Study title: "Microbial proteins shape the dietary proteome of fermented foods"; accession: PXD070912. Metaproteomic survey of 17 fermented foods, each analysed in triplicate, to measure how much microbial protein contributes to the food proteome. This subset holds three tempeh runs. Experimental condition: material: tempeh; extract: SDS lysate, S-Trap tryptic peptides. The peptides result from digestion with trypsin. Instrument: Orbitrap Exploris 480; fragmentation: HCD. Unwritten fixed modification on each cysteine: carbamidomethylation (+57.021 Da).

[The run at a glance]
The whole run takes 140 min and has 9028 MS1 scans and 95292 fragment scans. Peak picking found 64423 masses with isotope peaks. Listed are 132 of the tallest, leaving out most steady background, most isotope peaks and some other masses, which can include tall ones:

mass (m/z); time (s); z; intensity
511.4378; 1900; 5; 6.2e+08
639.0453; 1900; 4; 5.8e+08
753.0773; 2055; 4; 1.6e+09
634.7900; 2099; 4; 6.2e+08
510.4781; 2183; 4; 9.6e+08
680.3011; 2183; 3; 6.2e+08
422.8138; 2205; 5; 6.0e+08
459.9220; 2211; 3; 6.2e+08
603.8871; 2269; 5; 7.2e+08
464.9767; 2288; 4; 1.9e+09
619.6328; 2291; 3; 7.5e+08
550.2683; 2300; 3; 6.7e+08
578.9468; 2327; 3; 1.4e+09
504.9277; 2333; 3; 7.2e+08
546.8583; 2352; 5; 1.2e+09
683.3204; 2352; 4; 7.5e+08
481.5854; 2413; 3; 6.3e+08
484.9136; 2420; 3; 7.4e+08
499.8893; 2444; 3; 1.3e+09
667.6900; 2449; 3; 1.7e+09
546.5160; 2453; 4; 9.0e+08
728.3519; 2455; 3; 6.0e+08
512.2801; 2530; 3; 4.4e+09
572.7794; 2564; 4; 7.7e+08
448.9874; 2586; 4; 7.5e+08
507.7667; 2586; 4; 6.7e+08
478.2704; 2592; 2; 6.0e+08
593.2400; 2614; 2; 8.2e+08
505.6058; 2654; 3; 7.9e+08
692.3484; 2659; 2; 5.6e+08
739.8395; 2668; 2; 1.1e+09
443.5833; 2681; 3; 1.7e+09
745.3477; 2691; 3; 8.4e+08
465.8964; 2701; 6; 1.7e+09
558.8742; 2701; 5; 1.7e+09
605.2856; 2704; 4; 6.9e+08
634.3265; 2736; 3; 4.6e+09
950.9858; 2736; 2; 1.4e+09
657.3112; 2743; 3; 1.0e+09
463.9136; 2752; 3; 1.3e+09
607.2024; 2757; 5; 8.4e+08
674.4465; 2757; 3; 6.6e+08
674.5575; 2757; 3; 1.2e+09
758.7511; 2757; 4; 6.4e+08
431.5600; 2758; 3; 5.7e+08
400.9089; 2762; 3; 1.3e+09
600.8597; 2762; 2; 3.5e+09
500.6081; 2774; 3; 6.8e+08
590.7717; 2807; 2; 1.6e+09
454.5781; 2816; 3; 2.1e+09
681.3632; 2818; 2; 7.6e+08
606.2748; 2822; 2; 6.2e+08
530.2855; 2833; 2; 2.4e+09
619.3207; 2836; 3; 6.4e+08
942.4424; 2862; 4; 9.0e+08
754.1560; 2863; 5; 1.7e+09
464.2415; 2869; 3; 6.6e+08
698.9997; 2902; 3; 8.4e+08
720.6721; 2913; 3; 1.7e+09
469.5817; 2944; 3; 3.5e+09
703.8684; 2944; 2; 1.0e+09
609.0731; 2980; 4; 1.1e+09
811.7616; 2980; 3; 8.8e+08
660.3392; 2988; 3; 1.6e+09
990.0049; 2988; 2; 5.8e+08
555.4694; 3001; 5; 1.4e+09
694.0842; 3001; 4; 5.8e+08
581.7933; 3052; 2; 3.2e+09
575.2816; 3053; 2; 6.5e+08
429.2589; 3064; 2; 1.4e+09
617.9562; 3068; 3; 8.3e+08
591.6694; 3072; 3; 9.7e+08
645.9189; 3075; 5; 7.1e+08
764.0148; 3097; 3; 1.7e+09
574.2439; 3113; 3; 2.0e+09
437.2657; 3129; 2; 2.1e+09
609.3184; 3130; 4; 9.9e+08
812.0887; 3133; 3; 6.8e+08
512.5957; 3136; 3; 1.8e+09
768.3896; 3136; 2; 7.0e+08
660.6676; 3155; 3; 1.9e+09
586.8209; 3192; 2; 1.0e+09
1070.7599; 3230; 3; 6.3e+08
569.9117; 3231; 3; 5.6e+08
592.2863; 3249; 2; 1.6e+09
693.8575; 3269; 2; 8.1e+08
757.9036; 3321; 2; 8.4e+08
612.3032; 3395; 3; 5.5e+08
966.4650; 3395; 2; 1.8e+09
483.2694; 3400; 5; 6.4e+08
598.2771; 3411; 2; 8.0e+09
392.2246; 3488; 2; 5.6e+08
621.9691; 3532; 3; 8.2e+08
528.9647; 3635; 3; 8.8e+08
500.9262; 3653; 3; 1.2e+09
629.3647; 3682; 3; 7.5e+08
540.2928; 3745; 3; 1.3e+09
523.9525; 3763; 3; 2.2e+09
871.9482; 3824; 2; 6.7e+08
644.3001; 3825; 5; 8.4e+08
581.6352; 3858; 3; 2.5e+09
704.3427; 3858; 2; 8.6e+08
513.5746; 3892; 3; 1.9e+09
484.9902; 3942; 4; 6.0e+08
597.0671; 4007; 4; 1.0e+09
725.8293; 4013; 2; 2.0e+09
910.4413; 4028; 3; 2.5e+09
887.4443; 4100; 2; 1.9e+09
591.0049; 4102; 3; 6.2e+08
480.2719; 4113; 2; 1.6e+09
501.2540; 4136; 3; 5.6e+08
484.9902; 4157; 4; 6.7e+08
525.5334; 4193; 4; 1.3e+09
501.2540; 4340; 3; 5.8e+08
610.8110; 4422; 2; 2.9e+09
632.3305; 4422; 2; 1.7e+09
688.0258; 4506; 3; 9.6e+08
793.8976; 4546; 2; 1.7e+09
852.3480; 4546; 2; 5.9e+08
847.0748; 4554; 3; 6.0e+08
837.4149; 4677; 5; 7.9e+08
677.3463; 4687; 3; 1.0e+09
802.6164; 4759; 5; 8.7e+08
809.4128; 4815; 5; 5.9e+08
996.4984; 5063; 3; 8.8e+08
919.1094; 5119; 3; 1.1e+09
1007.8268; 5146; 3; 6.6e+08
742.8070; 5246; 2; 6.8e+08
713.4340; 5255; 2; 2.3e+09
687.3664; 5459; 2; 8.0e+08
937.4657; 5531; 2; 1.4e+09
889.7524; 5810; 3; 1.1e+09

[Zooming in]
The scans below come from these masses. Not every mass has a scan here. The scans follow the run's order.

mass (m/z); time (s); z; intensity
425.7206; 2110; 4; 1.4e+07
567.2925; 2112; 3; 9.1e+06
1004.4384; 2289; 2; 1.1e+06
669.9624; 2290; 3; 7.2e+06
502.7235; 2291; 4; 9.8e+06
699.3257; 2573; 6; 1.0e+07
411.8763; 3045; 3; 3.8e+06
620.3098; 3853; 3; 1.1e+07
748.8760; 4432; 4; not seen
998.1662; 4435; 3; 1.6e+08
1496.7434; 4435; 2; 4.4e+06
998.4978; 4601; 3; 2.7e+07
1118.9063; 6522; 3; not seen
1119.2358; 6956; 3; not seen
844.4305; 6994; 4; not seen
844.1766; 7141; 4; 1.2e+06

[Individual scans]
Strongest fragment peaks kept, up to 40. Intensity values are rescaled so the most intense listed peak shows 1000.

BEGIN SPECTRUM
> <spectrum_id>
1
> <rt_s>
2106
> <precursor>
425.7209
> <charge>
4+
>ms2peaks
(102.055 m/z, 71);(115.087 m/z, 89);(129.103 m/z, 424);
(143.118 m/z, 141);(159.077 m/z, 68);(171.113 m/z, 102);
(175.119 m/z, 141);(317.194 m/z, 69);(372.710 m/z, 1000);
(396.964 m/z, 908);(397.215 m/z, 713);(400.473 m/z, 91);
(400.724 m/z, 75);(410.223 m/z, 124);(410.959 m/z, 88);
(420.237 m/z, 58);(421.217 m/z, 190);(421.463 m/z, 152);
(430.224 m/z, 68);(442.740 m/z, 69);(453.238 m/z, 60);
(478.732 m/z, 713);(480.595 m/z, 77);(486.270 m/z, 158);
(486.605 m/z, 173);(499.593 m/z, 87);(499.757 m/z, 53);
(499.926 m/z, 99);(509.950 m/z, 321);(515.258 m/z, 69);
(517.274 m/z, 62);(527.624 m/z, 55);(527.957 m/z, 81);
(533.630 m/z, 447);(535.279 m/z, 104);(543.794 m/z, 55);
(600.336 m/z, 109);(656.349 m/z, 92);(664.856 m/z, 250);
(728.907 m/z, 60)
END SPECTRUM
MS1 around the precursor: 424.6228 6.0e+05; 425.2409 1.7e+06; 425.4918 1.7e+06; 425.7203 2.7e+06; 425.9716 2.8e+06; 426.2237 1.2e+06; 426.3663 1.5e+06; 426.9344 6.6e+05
Marked peaks:
175.119 → y1
317.194 → y3
517.274 → y5
372.710 → y7 2+
430.224 → y8 2+
543.794 → y10 2+
410.223 → y12 3+
453.238 → y13 3+
396.964 → y15 4+
421.217 → b8 2+
478.732 → b9 2+
656.349 → y6-NH3
499.757 → y9-NH3 2+
535.279 → y10-NH3 2+
159.077 → a2
421.463 → precursor-NH3 4+
102.055 → immonium E
397.215 → y15 4+ 13C
Best match: DAREAAARDAREAAAR
Estimated confidence: very strong
Could also be: none in contention

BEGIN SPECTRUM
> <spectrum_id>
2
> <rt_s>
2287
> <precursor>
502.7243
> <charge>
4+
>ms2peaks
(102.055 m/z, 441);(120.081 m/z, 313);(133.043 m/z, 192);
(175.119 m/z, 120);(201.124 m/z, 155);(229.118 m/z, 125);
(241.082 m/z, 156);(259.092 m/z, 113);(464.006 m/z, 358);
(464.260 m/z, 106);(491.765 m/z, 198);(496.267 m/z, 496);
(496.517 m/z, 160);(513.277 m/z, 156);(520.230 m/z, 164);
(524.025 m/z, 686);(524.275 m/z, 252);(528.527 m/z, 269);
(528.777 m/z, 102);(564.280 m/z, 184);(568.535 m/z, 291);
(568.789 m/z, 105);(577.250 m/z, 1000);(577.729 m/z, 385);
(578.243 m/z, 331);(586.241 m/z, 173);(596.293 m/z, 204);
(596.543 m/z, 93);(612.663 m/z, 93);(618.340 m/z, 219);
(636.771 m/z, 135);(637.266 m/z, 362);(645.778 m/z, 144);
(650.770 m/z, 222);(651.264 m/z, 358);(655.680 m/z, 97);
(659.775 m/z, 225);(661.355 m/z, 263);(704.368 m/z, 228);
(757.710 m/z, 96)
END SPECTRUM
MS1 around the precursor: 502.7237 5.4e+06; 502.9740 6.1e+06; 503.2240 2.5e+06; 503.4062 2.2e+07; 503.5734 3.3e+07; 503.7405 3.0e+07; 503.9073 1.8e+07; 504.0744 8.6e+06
Marked peaks:
175.119 → y1
520.230 → y4
577.250 → y5
586.241 → b10 2+
659.775 → b11 2+
577.729 → b10-NH3 2+
650.770 → b11-H2O 2+
651.264 → b11-NH3 2+
120.081 → immonium F
133.043 → immonium C(cam)
Best match: QCAHVCRSDGFIGGQCR
Estimated confidence: strong
Could also be: none in contention

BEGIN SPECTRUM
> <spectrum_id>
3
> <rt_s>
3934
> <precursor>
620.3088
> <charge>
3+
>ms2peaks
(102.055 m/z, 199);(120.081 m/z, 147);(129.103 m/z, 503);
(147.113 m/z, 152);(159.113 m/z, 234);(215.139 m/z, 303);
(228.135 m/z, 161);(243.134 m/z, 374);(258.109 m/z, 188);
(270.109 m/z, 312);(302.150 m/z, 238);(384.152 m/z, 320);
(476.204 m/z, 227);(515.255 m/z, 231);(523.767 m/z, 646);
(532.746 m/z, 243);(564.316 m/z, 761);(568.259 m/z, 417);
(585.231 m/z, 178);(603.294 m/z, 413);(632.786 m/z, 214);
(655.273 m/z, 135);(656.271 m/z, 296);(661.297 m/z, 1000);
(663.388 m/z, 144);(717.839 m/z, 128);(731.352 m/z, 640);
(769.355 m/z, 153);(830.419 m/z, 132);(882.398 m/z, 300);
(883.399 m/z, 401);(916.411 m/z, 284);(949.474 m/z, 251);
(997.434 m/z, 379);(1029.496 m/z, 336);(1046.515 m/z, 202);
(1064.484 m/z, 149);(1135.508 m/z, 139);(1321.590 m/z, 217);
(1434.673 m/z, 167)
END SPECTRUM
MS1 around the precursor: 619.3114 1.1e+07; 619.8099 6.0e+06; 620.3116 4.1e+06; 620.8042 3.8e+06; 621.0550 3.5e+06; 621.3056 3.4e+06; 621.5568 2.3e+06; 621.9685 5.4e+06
Marked peaks:
603.294 → y5
302.150 → y5 2+
731.352 → y7
830.419 → y8
916.411 → b8
1029.496 → b9
515.255 → b9 2+
102.055 → immonium E
Best match: KVSPEMEDLVGAPEMAR
Estimated confidence: strong
Could also be: none in contention

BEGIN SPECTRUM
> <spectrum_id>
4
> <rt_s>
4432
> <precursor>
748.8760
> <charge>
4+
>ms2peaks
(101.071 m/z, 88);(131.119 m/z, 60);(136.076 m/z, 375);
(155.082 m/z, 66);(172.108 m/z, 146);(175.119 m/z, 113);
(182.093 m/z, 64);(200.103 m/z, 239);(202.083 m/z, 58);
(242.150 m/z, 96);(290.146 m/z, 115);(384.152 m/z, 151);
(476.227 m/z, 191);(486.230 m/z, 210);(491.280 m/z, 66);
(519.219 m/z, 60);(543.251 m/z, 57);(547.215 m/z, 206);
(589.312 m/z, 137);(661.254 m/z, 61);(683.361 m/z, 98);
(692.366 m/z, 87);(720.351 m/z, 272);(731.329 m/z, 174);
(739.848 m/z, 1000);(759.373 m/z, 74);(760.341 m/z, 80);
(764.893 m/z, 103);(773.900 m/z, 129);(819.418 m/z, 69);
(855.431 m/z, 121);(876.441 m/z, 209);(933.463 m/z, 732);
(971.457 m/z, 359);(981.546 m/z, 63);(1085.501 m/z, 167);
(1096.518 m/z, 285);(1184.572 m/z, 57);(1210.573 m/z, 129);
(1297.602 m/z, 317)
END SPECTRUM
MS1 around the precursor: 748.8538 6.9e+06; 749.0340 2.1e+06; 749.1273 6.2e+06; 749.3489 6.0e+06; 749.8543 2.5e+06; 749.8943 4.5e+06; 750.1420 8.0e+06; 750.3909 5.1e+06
Marked peaks:
175.119 → y1
759.373 → y6
971.457 → y8
486.230 → y8 2+
1085.501 → y9
543.251 → y9 2+
1184.572 → y10
242.150 → b2
692.366 → b14 2+
773.900 → b15 2+
855.431 → b16 2+
683.361 → b14-H2O 2+
764.893 → b15-H2O 2+
101.071 → immonium Q
136.076 → immonium Y
Best match: LQSGDALRVPSGTTYYVVNPDNNENLR
Estimated confidence: strong
Could also be: none in contention
Likely interfering peptide: QASNYGGVMLWDR (2+, m/z 748.85): b2 200.103, y2 290.146, y3 476.227, y4 589.312, y5 720.351, y6 819.418, y7 876.441, y8 933.463, y10 1210.573, y11 1297.602

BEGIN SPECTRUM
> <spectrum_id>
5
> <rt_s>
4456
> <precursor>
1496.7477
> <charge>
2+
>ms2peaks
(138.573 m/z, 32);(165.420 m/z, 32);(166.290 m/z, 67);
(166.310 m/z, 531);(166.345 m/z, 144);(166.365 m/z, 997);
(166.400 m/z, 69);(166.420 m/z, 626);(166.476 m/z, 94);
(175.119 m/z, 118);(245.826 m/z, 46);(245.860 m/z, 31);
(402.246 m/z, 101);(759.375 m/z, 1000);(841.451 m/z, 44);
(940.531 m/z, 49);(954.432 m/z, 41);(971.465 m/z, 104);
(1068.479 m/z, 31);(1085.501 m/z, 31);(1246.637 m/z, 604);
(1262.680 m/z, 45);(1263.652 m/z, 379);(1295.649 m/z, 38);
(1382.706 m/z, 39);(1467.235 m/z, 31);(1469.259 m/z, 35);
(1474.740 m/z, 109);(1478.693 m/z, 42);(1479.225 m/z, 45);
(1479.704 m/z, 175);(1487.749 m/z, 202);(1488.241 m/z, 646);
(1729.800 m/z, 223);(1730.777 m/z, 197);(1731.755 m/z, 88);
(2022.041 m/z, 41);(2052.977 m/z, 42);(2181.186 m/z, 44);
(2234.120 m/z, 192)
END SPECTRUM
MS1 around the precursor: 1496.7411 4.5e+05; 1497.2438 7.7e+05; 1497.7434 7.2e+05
The same neutral mass as scan 4, at another charge and at about the same time. Shared peaks include scan 4's y1, y6, y8 and y9.
Marked peaks:
175.119 → y1
402.246 → y3
759.375 → y6
971.465 → y8
1085.501 → y9
2052.977 → y18
1246.637 → y22 2+
841.451 → b8
940.531 → b9
2022.041 → b19
2234.120 → b21
954.432 → y8-NH3
1068.479 → y9-NH3
1295.649 → y23-NH3 2+
1487.749 → precursor-H2O 2+
1488.241 → precursor-NH3 2+
Best match: LQSGDALRVPSGTTYYVVNPDNNENLR
Estimated confidence: strong
Could also be: none in contention

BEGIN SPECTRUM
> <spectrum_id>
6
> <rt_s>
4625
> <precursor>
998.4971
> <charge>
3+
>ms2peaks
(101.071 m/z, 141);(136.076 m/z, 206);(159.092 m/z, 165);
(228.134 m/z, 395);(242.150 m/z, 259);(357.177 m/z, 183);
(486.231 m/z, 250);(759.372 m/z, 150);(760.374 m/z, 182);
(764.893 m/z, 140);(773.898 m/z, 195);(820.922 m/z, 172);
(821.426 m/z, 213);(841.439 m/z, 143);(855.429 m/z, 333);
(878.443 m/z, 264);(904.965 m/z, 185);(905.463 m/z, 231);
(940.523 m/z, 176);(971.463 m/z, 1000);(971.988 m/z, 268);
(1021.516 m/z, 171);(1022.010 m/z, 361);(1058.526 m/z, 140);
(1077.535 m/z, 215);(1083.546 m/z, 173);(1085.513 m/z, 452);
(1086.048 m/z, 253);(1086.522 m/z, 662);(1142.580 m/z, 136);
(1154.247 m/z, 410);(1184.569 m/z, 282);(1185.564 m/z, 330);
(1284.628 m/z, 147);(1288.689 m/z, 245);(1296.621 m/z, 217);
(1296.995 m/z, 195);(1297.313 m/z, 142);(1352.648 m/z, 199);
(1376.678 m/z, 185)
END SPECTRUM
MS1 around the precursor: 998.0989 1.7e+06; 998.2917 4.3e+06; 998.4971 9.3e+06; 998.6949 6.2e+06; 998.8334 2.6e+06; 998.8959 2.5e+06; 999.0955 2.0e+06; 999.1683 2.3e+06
Marked peaks:
759.372 → y6
971.463 → y8
486.231 → y8 2+
1184.569 → y10
242.150 → b2
940.523 → b9
773.898 → b15 2+
855.429 → b16 2+
904.965 → b17 2+
764.893 → b15-H2O 2+
357.177 → internal-ENL
101.071 → immonium Q
136.076 → immonium Y
760.374 → y6 13C
905.463 → b17 2+ 13C
1185.564 → y10 13C
Best match: LQSGDALRVPSGTTYYVVNPDNNENLR at M+1
Estimated confidence: weak
Could also be: LQSGDALRVPSGTTYYVVN(deam)PDNNENLR, very weak
Either deamidation, or the instrument picked a heavier isotope.

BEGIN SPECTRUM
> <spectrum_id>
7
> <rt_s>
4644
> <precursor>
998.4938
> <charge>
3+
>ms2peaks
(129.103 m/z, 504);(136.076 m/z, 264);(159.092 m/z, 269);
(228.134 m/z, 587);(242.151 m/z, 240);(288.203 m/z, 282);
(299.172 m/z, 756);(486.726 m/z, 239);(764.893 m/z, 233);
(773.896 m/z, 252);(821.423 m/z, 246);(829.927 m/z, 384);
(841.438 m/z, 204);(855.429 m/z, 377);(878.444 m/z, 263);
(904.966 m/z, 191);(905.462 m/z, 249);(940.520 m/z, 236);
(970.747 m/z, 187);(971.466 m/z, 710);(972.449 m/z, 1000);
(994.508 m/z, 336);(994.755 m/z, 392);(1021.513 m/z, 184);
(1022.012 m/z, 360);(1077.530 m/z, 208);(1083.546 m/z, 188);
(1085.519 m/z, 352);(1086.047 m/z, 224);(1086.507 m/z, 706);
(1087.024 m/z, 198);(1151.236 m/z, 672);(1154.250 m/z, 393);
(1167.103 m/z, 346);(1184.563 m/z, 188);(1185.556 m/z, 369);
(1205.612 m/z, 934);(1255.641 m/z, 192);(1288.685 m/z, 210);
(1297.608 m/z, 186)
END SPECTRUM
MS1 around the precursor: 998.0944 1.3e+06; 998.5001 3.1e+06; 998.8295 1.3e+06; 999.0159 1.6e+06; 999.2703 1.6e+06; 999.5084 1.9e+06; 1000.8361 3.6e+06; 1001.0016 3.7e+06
Marked peaks:
288.203 → y2
972.449 → y8
486.726 → y8 2+
1185.556 → y10
242.151 → b2
940.520 → b9
773.896 → b15 2+
855.429 → b16 2+
904.966 → b17 2+
764.893 → b15-H2O 2+
136.076 → immonium Y
905.462 → b17 2+ 13C
Best match: LQSGDALRVPSGTTYYVVNPDNNEN(deam)LR
Estimated confidence: weak
Could also be: LQSGDALRVPSGTTYYVVNPDNN(deam)ENLR, very weak; LQSGDALRVPSGTTYYVVNPDN(deam)NENLR, very weak; LQSGDALRVPSGTTYYVVN(deam)PDNNENLR, very weak
The peaks do not settle the modification site.

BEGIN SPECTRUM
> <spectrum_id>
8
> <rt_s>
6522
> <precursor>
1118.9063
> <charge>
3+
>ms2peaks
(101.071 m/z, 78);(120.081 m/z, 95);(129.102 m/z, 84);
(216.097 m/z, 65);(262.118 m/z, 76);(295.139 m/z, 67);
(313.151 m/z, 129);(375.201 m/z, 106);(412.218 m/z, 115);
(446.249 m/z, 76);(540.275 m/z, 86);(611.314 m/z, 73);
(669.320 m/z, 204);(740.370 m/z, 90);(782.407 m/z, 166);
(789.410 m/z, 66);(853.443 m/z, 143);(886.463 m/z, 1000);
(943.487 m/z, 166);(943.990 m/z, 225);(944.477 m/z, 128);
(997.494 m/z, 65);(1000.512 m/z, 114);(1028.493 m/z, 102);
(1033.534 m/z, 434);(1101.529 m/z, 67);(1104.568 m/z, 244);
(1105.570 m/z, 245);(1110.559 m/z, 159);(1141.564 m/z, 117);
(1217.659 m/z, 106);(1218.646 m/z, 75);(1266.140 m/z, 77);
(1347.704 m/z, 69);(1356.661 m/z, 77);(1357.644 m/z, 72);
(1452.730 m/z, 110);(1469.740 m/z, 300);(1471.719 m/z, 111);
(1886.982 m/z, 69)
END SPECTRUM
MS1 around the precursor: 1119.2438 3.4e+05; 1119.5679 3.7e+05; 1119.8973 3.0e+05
Marked peaks:
789.410 → y8
886.463 → y9
1033.534 → y10
1104.568 → y11
1217.659 → y12
943.487 → y18 2+
262.118 → b2
375.201 → b3
1141.564 → b11
1356.661 → b13
1469.740 → b14
129.102 → y1-H2O
216.097 → internal-SQ
295.139 → internal-PSQ-H2O
313.151 → internal-PSQ
412.218 → internal-PSQV
540.275 → internal-PSQVQ
669.320 → internal-PSQVQE
101.071 → immonium Q
120.081 → immonium F
943.990 → y18 2+ 13C
1105.570 → y11 13C
Best match: NFLAGS(-h2o)QDNVISQIPSQVQELAFPGSAQAVEK
Estimated confidence: very weak
Could also be: NFLAGSQD(-h2o)NVISQIPSQVQELAFPGSAQAVEK, very weak
The peaks do not settle the modification site.

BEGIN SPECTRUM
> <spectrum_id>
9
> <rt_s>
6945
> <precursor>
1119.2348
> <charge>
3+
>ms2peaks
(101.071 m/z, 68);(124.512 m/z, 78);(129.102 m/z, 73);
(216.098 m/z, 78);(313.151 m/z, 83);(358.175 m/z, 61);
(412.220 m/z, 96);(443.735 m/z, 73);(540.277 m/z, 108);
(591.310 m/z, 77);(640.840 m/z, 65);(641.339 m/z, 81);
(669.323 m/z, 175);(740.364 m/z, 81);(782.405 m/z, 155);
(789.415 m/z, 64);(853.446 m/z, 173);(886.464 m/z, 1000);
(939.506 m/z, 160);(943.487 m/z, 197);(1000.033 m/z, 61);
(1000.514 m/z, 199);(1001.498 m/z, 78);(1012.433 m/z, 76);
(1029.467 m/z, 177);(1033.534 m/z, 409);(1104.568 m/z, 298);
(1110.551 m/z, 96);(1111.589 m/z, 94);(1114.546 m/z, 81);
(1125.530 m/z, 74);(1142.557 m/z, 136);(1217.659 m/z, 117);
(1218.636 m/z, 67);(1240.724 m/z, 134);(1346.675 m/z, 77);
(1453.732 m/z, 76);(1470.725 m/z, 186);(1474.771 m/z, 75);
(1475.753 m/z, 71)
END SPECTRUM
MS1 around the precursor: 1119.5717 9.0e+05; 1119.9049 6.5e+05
Marked peaks:
789.415 → y8
886.464 → y9
443.735 → y9 2+
1033.534 → y10
1104.568 → y11
1217.659 → y12
1346.675 → y13
1474.771 → y14
943.487 → y18 2+
1000.033 → y19 2+
358.175 → b3
1029.467 → b10
1142.557 → b11
1470.725 → b14
129.102 → y1-H2O
1012.433 → b10-NH3
1125.530 → b11-NH3
216.098 → internal-SQ
313.151 → internal-PSQ
412.220 → internal-PSQV
540.277 → internal-PSQVQ
669.323 → internal-PSQVQE
101.071 → immonium Q
Best match: N(-nh3)FLAGSQDNVISQIPSQVQELAFPGSAQAVEK
Estimated confidence: very weak
Could also be: NFLAGSQDN(-nh3)VISQIPSQVQELAFPGSAQAVEK, very weak
The peaks do not settle the modification site.

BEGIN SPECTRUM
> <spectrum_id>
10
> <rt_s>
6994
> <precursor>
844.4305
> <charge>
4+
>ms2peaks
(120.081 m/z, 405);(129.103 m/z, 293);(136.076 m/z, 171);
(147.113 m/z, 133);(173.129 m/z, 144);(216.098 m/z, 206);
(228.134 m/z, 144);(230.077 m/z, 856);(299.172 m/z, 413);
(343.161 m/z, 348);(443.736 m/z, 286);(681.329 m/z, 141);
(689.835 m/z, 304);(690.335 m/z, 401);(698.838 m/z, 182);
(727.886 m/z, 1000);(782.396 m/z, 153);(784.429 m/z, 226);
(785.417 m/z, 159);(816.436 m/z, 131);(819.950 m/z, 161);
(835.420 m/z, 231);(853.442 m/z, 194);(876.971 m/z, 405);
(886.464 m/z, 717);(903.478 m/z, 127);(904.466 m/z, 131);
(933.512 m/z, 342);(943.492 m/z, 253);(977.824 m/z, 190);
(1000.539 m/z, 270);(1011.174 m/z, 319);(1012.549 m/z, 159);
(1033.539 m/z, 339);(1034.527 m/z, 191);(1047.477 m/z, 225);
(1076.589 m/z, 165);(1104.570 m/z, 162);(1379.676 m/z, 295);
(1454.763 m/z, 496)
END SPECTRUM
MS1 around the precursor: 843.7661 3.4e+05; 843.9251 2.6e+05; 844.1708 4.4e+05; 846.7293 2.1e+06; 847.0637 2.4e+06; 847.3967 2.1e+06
Marked peaks:
147.113 → y1
886.464 → y9
443.736 → y9 2+
1033.539 → y10
1104.570 → y11
943.492 → y18 2+
1047.477 → b10
129.103 → y1-H2O
216.098 → internal-AGS
299.172 → internal-QAV
120.081 → immonium F
Best match: N(deam)FLAGSQDNVISQIPSQVQELAFPGSAQAVEK at M+1
Estimated confidence: weak
Could also be: none in contention

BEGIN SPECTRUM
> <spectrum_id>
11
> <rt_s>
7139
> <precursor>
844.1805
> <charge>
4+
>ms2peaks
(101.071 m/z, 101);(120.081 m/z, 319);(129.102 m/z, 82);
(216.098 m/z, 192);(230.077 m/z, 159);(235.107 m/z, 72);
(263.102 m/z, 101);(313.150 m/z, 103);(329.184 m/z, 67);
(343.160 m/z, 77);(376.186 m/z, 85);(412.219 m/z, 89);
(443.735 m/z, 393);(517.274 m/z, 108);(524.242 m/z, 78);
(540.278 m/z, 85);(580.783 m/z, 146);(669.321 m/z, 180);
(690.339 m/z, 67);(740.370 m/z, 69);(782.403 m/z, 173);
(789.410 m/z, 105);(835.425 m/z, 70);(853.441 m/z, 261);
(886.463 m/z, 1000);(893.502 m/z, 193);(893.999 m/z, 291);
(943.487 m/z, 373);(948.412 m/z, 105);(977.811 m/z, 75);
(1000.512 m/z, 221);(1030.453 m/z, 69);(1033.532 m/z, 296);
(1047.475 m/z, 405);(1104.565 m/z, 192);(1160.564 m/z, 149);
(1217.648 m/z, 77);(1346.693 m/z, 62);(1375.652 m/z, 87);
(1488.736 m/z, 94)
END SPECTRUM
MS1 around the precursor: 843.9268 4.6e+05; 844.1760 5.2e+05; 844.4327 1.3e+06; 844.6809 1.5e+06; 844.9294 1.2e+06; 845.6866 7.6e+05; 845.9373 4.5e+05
Marked peaks:
789.410 → y8
886.463 → y9
443.735 → y9 2+
1033.532 → y10
517.274 → y10 2+
1104.565 → y11
1217.648 → y12
1346.693 → y13
943.487 → y18 2+
263.102 → b2
376.186 → b3
948.412 → b9
1047.475 → b10
1160.564 → b11
1375.652 → b13
1488.736 → b14
129.102 → y1-H2O
1030.453 → b10-NH3
235.107 → a2
216.098 → internal-SQ
230.077 → internal-DN
313.150 → internal-PSQ
329.184 → internal-ISQ
412.219 → internal-PSQV
540.278 → internal-PSQVQ
669.321 → internal-PSQVQE
101.071 → immonium Q
120.081 → immonium F
Best match: N(deam)FLAGSQDNVISQIPSQVQELAFPGSAQAVEK
Estimated confidence: strong
Could also be: none in contention

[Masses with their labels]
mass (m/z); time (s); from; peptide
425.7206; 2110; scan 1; DAREAAARDAREAAAR
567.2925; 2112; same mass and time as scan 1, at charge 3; DAREAAARDAREAAAR
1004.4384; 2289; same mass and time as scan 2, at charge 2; QCAHVCRSDGFIGGQCR
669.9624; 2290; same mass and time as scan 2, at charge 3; QCAHVCRSDGFIGGQCR
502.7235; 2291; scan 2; QCAHVCRSDGFIGGQCR
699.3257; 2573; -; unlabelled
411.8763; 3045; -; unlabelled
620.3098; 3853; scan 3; KVSPEMEDLVGAPEMAR
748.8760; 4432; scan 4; LQSGDALRVPSGTTYYVVNPDNNENLR
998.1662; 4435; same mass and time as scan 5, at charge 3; LQSGDALRVPSGTTYYVVNPDNNENLR
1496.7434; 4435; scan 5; LQSGDALRVPSGTTYYVVNPDNNENLR
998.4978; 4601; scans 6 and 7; LQSGDALRVPSGTTYYVVNPDNNEN(deam)LR (site uncertain)
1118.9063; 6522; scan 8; NFLAGS(-h2o)QDNVISQIPSQVQELAFPGSAQAVEK (only a guess)
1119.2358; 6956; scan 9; N(-nh3)FLAGSQDNVISQIPSQVQELAFPGSAQAVEK (only a guess)
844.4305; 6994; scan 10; N(deam)FLAGSQDNVISQIPSQVQELAFPGSAQAVEK at M+1 (uncertain)
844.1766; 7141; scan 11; N(deam)FLAGSQDNVISQIPSQVQELAFPGSAQAVEK